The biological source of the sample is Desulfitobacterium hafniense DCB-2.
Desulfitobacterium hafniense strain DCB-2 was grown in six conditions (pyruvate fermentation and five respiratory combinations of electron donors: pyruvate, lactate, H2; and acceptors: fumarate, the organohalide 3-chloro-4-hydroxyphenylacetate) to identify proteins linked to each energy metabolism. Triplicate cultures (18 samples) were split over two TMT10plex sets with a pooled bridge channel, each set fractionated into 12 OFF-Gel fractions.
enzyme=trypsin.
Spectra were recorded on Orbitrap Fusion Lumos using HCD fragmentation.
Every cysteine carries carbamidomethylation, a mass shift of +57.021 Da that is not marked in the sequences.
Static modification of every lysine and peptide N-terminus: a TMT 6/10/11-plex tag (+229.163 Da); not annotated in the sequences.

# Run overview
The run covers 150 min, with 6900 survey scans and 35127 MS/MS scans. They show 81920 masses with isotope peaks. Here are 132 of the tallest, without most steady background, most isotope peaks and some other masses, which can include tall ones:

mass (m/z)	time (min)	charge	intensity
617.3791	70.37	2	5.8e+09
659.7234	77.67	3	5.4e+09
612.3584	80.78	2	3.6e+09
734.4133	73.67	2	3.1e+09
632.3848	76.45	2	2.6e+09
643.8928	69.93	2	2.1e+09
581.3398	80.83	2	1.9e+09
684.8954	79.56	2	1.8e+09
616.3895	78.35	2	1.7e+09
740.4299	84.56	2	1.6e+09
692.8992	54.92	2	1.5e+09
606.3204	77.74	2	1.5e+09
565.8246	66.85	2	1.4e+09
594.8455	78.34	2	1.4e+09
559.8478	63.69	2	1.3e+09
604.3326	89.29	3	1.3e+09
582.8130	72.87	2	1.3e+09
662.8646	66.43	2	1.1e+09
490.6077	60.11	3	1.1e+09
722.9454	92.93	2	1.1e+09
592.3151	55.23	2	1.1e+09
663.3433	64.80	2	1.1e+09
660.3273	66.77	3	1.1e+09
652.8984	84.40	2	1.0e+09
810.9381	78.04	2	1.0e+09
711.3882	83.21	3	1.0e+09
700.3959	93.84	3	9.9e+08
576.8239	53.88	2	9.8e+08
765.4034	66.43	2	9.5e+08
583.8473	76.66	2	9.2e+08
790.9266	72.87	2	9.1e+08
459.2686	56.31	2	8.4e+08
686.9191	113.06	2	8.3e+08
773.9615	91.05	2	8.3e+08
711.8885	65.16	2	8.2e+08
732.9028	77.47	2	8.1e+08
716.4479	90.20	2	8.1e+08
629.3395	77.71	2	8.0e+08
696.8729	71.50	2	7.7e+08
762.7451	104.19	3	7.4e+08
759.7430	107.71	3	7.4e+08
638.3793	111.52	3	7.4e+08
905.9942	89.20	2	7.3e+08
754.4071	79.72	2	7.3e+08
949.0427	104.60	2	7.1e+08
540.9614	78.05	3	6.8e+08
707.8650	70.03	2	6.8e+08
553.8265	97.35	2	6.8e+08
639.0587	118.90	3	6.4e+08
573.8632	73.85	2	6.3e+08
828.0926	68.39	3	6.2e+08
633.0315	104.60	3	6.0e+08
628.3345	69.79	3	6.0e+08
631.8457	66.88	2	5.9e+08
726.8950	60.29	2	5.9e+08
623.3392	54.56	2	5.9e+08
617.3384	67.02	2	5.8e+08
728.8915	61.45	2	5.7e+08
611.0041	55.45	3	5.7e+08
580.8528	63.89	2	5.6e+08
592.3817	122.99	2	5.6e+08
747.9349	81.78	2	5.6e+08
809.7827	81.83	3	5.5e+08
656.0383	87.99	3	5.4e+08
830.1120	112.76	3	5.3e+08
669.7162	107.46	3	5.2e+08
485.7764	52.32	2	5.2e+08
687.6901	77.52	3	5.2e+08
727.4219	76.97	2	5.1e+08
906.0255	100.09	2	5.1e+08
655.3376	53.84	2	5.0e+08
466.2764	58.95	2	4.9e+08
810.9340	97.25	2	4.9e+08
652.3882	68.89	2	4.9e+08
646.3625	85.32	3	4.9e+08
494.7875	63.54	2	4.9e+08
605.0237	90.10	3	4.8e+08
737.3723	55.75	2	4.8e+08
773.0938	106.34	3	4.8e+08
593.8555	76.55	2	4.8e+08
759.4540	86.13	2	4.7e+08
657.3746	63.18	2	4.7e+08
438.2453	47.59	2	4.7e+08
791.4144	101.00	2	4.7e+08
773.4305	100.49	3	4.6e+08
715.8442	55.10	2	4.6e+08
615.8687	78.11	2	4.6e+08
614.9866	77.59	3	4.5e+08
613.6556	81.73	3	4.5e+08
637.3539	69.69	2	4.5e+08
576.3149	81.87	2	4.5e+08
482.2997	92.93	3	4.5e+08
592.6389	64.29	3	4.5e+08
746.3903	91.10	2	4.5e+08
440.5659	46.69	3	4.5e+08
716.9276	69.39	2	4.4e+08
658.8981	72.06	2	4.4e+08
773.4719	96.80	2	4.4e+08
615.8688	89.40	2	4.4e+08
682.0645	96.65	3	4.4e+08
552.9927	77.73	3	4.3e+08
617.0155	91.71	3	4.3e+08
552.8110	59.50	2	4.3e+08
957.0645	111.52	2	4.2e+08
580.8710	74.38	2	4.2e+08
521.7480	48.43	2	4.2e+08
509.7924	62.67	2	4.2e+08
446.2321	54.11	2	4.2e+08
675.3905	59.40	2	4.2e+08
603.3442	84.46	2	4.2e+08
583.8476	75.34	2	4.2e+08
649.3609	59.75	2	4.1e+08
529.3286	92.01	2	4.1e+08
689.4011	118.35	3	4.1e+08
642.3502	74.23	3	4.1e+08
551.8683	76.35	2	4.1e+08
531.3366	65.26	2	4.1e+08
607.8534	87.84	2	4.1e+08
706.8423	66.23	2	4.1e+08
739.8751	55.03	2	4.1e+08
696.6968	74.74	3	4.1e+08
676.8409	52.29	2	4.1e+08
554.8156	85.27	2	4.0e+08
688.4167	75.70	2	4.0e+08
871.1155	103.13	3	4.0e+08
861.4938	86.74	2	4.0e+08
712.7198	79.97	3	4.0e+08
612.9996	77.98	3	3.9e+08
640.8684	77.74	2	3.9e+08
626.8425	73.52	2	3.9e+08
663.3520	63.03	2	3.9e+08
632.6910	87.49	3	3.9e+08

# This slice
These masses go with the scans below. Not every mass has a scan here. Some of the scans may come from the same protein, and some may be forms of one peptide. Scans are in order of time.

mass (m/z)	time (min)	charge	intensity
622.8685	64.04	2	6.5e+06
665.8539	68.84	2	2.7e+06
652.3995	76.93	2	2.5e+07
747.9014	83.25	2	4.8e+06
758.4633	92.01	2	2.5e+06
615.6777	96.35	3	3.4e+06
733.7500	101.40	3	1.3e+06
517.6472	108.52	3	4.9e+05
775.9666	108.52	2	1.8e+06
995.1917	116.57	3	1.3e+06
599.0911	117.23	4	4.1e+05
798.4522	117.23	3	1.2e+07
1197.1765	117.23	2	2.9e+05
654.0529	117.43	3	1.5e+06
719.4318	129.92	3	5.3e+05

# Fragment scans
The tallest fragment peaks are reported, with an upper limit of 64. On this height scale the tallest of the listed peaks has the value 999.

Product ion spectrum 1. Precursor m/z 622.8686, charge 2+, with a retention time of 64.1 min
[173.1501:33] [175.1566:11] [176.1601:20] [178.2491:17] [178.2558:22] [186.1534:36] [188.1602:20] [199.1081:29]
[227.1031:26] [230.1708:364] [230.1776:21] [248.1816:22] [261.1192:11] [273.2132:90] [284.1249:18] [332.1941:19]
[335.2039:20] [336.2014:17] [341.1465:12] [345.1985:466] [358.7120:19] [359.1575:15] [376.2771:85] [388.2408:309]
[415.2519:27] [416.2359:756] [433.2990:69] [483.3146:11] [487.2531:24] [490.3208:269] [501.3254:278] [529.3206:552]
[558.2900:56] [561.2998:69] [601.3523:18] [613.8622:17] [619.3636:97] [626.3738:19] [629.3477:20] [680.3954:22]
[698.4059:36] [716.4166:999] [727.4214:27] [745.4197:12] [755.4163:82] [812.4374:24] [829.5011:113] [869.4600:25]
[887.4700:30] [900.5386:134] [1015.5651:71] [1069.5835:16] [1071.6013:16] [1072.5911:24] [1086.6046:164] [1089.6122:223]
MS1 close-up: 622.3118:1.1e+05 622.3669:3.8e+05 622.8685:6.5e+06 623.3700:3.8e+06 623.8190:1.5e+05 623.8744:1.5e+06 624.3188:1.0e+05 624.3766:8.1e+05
Annotation: 376.2771 y1, 433.2990 y2, 490.3208 y3, 619.3636 y4, 716.4166 y5, 358.7120 y5^2, 829.5011 y6, 415.2519 y6^2, 900.5386 y7, 345.1985 b1, 416.2359 b2, 529.3206 b3, 626.3738 b4, 755.4163 b5, 812.4374 b6, 869.4600 b7, 601.3523 y4-H2O, 698.4059 y5-H2O, 388.2408 a2, 501.3254 a3, 727.4214 a5, 613.8622 prec-H2O^2, 199.1081 internal PE-CO, 227.1031 internal PE, 284.1249 internal PEG, 341.1465 internal PEGG, 230.1708 whole tag
Candidates: {"DALPEGGK": "almost certain, 99%"}
Protein: histidine kinase (Dhaf_0197, B8FZI2)

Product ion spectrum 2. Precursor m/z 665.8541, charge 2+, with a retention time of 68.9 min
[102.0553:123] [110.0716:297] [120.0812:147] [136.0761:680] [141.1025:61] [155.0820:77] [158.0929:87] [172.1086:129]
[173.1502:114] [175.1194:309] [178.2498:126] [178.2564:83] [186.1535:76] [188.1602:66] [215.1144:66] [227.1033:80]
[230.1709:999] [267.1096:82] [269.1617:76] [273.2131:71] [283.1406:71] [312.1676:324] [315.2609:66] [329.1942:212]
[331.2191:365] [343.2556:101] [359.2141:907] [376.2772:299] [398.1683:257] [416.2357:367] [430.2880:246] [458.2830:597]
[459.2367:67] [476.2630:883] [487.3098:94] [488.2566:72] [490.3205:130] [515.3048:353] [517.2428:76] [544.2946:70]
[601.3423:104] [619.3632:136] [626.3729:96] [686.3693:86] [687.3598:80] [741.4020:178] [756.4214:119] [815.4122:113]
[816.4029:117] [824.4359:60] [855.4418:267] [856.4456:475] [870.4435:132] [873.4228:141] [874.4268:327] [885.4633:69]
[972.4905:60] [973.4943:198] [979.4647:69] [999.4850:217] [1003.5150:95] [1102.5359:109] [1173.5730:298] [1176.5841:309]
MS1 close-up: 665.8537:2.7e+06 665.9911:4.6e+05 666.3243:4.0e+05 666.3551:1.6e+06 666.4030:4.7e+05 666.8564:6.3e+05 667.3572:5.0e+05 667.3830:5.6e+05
Annotation: 175.1194 y1, 329.1942 y3, 476.2630 y4, 873.4228 y8, 972.4905 y9, 359.2141 b1, 458.2830 b2, 626.3729 b4, 855.4418 b6, 158.0929 y1-NH3, 215.1144 y2-NH3, 312.1676 y3-NH3, 459.2367 y4-NH3, 331.2191 a1, 430.2880 a2, 283.1406 internal PAN, 398.1683 internal PAND, 102.0553 imm E, 120.0812 imm F, 230.1709 whole tag
Candidates: {"EVPANDFPGR": "almost certain, 99%"}
Protein: Molybdopterin oxidoreductase (Dhaf_2348, B8FTE5)

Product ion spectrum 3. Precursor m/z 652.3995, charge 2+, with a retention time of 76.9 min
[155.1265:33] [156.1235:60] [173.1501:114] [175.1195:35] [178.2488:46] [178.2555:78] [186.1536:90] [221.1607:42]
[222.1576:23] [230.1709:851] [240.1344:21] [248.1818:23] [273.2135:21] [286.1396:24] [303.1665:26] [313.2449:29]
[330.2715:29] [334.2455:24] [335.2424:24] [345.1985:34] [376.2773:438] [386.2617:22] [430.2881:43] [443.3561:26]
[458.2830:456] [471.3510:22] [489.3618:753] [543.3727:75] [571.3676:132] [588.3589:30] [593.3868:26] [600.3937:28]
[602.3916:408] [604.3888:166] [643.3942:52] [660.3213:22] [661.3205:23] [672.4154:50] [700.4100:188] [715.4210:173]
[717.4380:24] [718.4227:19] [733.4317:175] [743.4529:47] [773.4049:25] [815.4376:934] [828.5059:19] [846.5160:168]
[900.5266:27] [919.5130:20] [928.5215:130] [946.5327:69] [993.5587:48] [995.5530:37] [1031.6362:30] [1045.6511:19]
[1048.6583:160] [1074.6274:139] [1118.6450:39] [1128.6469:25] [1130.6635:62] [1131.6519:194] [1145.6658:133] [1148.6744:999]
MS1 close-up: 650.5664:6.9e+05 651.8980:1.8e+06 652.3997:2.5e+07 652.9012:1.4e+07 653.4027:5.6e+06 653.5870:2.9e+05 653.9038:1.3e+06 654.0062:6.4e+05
Annotation: 376.2773 y1, 489.3618 y2, 604.3888 y3, 846.5160 y5, 345.1985 b1, 458.2830 b2, 700.4100 b4, 815.4376 b5, 928.5215 b6, 471.3510 y2-H2O, 828.5059 y5-H2O, 430.2881 a2, 672.4154 a4, 900.5266 a6, 643.3942 prec-H2O^2, 230.1709 whole tag
Candidates: {"DLELDLK": "more likely than not, 65%", "DLEDLLK": "less likely, 10%", "none of these": "less likely, 25%"}
These differ by one swap of neighbours.

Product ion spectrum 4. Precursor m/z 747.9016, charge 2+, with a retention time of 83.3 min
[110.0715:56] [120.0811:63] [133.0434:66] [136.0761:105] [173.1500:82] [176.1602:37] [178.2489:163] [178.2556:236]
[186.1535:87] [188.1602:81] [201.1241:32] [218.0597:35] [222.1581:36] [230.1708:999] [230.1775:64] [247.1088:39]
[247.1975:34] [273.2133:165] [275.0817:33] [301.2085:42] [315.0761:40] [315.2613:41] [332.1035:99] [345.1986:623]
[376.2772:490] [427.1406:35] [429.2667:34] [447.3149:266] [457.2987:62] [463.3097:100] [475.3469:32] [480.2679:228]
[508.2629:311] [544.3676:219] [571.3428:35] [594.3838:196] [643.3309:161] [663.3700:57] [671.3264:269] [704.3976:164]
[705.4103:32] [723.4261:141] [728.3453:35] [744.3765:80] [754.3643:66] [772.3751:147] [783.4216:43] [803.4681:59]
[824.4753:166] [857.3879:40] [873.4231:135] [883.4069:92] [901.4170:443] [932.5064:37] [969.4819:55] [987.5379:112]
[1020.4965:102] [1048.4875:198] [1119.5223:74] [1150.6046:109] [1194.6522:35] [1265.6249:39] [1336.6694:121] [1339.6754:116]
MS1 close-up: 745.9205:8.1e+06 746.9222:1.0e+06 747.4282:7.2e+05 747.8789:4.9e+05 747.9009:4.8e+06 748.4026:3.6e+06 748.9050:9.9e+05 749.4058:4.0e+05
Annotation: 376.2772 y1, 447.3149 y2, 594.3838 y3, 723.4261 y4, 824.4753 y5, 987.5379 y6, 1150.6046 y7, 345.1986 b1, 508.2629 b2, 671.3264 b3, 772.3751 b4, 901.4170 b5, 1048.4875 b6, 1119.5223 b7, 705.4103 y4-H2O, 754.3643 b4-H2O, 883.4069 b5-H2O, 480.2679 a2, 643.3309 a3, 744.3765 a4, 873.4231 a5, 1020.4965 a6, 120.0811 imm F, 136.0761 imm Y, 230.1708 whole tag
Candidates: {"DYYTEFAK": "almost certain, 99%"}
Protein: Hydroxylamine reductase (hcp, B8FWP2)

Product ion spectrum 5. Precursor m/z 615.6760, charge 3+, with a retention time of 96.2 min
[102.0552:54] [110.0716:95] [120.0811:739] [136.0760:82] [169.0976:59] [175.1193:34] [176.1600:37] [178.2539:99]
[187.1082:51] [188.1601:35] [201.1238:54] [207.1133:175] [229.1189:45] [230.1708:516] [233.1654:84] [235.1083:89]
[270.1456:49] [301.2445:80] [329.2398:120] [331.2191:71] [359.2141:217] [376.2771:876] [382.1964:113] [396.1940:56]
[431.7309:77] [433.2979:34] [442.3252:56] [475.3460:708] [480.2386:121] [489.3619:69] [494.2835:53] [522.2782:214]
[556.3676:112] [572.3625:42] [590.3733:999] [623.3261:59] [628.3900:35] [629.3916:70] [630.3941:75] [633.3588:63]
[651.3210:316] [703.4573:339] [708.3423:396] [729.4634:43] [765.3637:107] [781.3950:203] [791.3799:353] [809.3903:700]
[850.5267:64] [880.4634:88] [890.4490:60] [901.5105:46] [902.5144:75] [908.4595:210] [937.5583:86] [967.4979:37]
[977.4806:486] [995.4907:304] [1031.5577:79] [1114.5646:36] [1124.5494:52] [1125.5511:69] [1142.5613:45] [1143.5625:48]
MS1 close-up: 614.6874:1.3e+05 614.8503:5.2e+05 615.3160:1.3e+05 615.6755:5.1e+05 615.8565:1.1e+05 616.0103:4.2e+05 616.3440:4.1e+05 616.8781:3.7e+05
Annotation: 376.2771 y1, 475.3460 y2, 590.3733 y3, 703.4573 y4, 850.5267 y5, 937.5583 y6, 359.2141 b1, 522.2782 b2, 651.3210 b3, 708.3423 b4, 809.3903 b5, 908.4595 b6, 995.4907 b7, 1142.5613 b8, 572.3625 y3-H2O, 791.3799 b5-H2O, 890.4490 b6-H2O, 977.4806 b7-H2O, 1124.5494 b8-H2O, 331.2191 a1, 494.2835 a2, 623.3261 a3, 781.3950 a5, 880.4634 a6, 967.4979 a7, 1114.5646 a8, 169.0976 internal VS-H2O, 187.1082 internal VS, 201.1238 internal TV, 207.1133 internal SF-CO, 229.1189 internal ID, 235.1083 internal SF, 102.0552 imm E, 120.0811 imm F, 136.0760 imm Y, 230.1708 whole tag, 1125.5511 b8-H2O iso1, 1143.5625 b8 iso1
Candidates: {"EYEGTVSFIDVK": "almost certain, 99%"}
Protein: Secretion protein HlyD family protein (Dhaf_2115, B8FS13)

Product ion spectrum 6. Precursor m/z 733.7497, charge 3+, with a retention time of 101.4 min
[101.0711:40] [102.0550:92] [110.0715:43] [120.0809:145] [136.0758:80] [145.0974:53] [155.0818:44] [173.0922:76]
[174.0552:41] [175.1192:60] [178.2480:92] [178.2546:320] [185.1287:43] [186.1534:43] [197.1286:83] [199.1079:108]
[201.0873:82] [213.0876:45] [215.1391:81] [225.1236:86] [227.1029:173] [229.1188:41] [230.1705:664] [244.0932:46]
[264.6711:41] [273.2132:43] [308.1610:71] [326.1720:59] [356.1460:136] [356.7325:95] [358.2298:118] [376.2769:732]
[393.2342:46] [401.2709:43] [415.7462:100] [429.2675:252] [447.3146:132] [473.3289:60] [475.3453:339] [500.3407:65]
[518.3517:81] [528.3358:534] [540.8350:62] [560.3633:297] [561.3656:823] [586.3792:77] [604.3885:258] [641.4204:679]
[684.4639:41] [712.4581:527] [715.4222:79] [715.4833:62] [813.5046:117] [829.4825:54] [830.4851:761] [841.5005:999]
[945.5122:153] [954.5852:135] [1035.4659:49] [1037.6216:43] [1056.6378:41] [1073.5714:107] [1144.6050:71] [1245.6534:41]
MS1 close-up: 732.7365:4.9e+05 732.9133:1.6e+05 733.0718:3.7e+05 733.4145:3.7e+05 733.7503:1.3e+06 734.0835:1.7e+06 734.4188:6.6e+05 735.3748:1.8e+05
Annotation: 376.2769 y1, 475.3453 y2, 604.3885 y3, 830.4851 y5, 415.7462 y5^2, 945.5122 y6, 1073.5714 y8, 1144.6050 y9, 1245.6534 y10, 358.2298 b1, 429.2675 b2, 528.3358 b3, 641.4204 b4, 712.4581 b5, 841.5005 b6, 954.5852 b7, 586.3792 y3-H2O, 715.4222 y4-H2O, 1037.6216 b8-H2O, 401.2709 a2, 500.3407 a3, 684.4639 a5, 813.5046 a6, 145.0974 internal TA-CO, 155.0818 internal TA-H2O, 173.0922 internal TA, 185.1287 internal LA, 197.1286 internal LT-H2O, 199.1079 internal PE-CO, 201.0873 internal AE, 213.0876 internal DP, 215.1391 internal LT, 227.1029 internal PE, 229.1188 internal EV, 244.0932 internal GAD, 356.1460 internal PEE, 101.0711 imm Q, 102.0550 imm E, 230.1705 whole tag
Candidates: {"QAVLAELTAGADPEEVK": "almost certain, 99%"}
Protein: Secretion protein HlyD family protein (Dhaf_2115, B8FS13)

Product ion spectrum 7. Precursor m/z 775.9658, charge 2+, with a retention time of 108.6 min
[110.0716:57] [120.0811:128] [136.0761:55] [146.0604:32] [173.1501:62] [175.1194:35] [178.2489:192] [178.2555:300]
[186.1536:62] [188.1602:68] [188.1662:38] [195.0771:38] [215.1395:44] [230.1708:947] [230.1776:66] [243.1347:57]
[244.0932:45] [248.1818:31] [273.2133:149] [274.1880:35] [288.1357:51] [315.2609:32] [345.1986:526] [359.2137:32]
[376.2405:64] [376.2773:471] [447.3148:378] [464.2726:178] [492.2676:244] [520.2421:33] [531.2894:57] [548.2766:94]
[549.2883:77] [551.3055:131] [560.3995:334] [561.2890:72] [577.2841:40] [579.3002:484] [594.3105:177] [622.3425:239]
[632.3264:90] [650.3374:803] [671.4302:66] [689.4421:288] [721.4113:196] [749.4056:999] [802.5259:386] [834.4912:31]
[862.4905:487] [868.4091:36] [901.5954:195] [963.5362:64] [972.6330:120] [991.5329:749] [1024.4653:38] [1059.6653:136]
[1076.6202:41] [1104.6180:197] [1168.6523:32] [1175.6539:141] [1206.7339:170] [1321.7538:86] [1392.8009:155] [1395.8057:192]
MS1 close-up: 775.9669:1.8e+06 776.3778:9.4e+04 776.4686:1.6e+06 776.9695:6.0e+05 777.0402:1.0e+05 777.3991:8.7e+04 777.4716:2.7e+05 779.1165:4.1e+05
Annotation: 376.2773 y1, 447.3148 y2, 560.3995 y3, 689.4421 y4, 802.5259 y5, 901.5954 y6, 972.6330 y7, 1059.6653 y8, 1206.7339 y9, 345.1986 b1, 492.2676 b2, 579.3002 b3, 650.3374 b4, 749.4056 b5, 862.4905 b6, 991.5329 b7, 1104.6180 b8, 1175.6539 b9, 671.4302 y4-H2O, 561.2890 b3-H2O, 632.3264 b4-H2O, 464.2726 a2, 551.3055 a3, 622.3425 a4, 721.4113 a5, 834.4912 a6, 963.5362 a7, 1076.6202 a8, 215.1395 internal IE-CO, 243.1347 internal IE, 120.0811 imm F, 230.1708 whole tag
Candidates: {"DFSAVIELAK": "almost certain, 99%"}
Protein: Hydroxylamine reductase (hcp, B8FWP2)

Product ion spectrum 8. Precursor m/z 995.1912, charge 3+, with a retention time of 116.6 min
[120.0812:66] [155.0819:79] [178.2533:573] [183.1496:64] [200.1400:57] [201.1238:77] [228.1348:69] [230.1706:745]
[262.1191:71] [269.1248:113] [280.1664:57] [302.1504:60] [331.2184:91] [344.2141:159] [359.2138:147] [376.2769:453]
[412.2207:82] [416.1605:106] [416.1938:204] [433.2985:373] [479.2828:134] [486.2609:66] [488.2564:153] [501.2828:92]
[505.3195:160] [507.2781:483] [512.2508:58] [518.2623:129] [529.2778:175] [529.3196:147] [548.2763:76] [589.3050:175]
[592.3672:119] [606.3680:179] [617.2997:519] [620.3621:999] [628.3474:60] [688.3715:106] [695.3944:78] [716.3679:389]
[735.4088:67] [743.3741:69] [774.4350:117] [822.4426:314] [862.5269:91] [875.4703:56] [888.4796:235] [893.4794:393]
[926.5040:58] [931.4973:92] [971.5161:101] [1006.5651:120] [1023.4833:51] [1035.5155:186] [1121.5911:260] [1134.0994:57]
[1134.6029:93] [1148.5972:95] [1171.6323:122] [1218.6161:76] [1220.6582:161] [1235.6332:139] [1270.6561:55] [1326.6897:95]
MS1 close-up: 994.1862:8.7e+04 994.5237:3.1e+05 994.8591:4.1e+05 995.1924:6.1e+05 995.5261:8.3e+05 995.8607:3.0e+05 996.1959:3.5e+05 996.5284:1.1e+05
Annotation: 376.2769 y1, 505.3195 y2, 606.3680 y3, 735.4088 y4, 822.4426 y5, 893.4794 y6, 1006.5651 y7, 1121.5911 y8, 1220.6582 y9, 344.2141 b1, 507.2781 b2, 620.3621 b3, 774.4350 b5, 888.4796 b6, 1035.5155 b7, 1148.5972 b8, 1235.6332 b9, 875.4703 y6-H2O, 971.5161 b7-CH4SO, 1171.6323 b9-CH4SO, 1218.6161 b9-NH3, 479.2828 a2, 592.3672 a3, 155.0819 internal PG, 200.1400 internal NL-CO, 201.1238 internal IS, 228.1348 internal NL, 262.1191 internal FN, 269.1248 internal PGN, 302.1504 internal PGF, 416.1605 internal PGNM(+15.99), 416.1938 internal PGFN, 529.2778 internal PGFNL, 628.3474 internal PGFNLV, 120.0812 imm F, 230.1706 whole tag
Candidates: {"NYLPGNM(+15.99)ISPGFNLVDIASETEK": "almost certain, 99%"}
Protein: Secretion protein HlyD family protein (Dhaf_2115, B8FS13)

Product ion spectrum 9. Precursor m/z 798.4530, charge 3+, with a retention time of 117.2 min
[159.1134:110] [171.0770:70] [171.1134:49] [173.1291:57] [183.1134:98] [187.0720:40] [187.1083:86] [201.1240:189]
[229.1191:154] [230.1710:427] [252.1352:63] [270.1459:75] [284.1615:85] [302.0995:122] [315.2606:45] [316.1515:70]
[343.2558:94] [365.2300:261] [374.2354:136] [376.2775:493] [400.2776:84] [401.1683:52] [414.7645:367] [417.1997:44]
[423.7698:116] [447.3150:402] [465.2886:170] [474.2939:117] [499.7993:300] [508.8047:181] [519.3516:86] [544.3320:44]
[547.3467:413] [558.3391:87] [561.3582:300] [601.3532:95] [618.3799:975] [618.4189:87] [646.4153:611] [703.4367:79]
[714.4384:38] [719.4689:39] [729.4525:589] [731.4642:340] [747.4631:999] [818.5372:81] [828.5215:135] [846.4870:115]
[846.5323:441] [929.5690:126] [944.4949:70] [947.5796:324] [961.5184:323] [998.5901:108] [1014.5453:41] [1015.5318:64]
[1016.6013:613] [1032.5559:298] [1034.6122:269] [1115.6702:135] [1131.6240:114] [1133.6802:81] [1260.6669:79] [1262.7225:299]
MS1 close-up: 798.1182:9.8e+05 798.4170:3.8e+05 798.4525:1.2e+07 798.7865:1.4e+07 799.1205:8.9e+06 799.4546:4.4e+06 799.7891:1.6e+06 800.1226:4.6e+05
Annotation: 376.2775 y1, 447.3150 y2, 561.3582 y3, 618.3799 y4, 731.4642 y5, 846.4870 y6, 961.5184 y7, 1032.5559 y8, 1131.6240 y9, 1260.6669 y10, 343.2558 b1, 400.2776 b2, 547.3467 b3, 646.4153 b4, 747.4631 b5, 846.5323 b6, 947.5796 b7, 1034.6122 b8, 1133.6802 b9, 1262.7225 b10, 544.3320 y3-NH3, 601.3532 y4-NH3, 714.4384 y5-NH3, 944.4949 y7-NH3, 1014.5453 y8-H2O, 1015.5318 y8-NH3, 729.4525 b5-H2O, 828.5215 b6-H2O, 929.5690 b7-H2O, 1016.6013 b8-H2O, 1115.6702 b9-H2O, 315.2606 a1, 519.3516 a3, 618.4189 a4, 719.4689 a5, 818.5372 a6, 159.1134 internal SV-CO, 171.1134 internal VA, 173.1291 internal VT-CO, 183.1134 internal VT-H2O, 187.0720 internal AD, 187.1083 internal SV, 201.1240 internal VT, 229.1191 internal VE, 302.0995 internal ADD, 316.1515 internal SVE, 401.1683 internal VADD, 417.1997 internal TSVE, 230.1710 whole tag
Candidates: {"IGFVTVTSVEVADDLGNAK": "almost certain, 99%"}
Protein: Ribosome-binding factor A (rbfA, B8FR05)

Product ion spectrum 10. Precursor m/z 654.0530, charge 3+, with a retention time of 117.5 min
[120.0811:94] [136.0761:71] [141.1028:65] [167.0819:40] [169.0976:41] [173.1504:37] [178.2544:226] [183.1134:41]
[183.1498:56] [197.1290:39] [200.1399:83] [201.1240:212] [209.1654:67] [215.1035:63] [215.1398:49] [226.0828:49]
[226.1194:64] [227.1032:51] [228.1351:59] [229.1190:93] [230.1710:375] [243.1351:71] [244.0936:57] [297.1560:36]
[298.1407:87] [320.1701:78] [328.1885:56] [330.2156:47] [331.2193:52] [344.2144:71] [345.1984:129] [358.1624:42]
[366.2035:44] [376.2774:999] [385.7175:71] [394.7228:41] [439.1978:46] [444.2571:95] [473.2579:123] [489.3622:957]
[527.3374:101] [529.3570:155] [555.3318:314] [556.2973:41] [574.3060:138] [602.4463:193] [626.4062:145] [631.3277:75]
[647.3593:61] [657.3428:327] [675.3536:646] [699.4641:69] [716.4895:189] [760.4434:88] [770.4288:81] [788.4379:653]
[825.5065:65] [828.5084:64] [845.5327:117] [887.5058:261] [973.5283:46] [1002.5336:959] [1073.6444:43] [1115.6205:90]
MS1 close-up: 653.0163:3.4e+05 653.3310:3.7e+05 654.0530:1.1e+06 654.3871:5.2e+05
Annotation: 376.2774 y1, 489.3622 y2, 602.4463 y3, 716.4895 y4, 845.5327 y5, 1073.6444 y7, 344.2144 b1, 473.2579 b2, 574.3060 b3, 675.3536 b4, 788.4379 b5, 887.5058 b6, 1002.5336 b7, 1115.6205 b8, 699.4641 y4-NH3, 828.5084 y5-NH3, 556.2973 b3-H2O, 657.3428 b4-H2O, 770.4288 b5-H2O, 647.3593 a4, 760.4434 a5, 197.1290 internal TL-H2O, 200.1399 internal NL-CO, 201.1240 internal DL-CO, 215.1035 internal VD, 215.1398 internal TL, 226.0828 internal EN-H2O, 228.1351 internal NL, 229.1190 internal DL, 243.1351 internal LE, 244.0936 internal EN, 328.1885 internal LVD, 358.1624 internal DLE, 230.1710 whole tag
Candidates: {"NETTLVDLENLIK": "almost certain, 99%"}
Protein: histidine kinase (Dhaf_0197, B8FZI2)

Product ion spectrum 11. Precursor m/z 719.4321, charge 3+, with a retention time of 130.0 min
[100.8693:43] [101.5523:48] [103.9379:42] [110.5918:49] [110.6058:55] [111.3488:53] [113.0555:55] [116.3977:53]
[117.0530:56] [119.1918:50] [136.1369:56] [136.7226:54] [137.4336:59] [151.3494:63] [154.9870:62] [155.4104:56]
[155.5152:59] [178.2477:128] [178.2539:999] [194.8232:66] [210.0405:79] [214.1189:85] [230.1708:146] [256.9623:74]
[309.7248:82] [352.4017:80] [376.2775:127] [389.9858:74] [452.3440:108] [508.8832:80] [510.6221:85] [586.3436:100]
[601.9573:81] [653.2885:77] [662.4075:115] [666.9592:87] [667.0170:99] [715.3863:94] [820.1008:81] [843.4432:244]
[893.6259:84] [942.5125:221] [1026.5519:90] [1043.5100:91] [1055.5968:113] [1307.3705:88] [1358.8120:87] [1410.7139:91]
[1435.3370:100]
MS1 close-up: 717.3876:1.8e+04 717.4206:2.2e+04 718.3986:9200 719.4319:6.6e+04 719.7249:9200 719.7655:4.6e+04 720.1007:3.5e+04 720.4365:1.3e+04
Annotation: 376.2775 y1, 662.4075 y4, 586.3436 b3, 715.3863 b4, 843.4432 b5, 942.5125 b6, 1055.5968 b7, 230.1708 whole tag
Candidates: {"DQLEQVLVNILTNAK": "almost certain, 99%"}
Protein: histidine kinase (Dhaf_0197, B8FZI2)

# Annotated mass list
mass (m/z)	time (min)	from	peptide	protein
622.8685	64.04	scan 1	DALPEGGK	histidine kinase (B8FZI2)
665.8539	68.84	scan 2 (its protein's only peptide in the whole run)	EVPANDFPGR	Molybdopterin oxidoreductase (B8FTE5) (rests on one peptide)
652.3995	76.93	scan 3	DLELDLK (uncertain)	-
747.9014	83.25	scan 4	DYYTEFAK	hcp
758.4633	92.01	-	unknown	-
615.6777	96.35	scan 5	EYEGTVSFIDVK	Secretion protein HlyD family protein (B8FS13)
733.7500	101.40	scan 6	QAVLAELTAGADPEEVK	Secretion protein HlyD family protein (B8FS13)
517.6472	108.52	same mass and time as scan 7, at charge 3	DFSAVIELAK	hcp
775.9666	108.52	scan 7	DFSAVIELAK	hcp
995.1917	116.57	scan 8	NYLPGNM(+15.99)ISPGFNLVDIASETEK	Secretion protein HlyD family protein (B8FS13)
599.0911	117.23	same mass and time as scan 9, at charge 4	IGFVTVTSVEVADDLGNAK	rbfA
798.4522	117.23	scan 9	IGFVTVTSVEVADDLGNAK	rbfA
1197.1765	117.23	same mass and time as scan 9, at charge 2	IGFVTVTSVEVADDLGNAK	rbfA
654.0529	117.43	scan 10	NETTLVDLENLIK	histidine kinase (B8FZI2)
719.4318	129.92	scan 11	DQLEQVLVNILTNAK	histidine kinase (B8FZI2)

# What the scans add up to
- Scans 1, 10 and 11: 3 peptides of histidine kinase (Dhaf_0197, B8FZI2). These scans cover residues 276-288 and 320-342 of its 436 residues.
- Scans 4 and 7: 2 peptides of Hydroxylamine reductase (hcp, B8FWP2). These scans cover residues 347-356 and 411-418 of its 549 residues.
- Scans 5, 6 and 8: 3 peptides of Secretion protein HlyD family protein (Dhaf_2115, B8FS13). These scans cover residues 92-108, 230-252 and 280-291 of its 334 residues.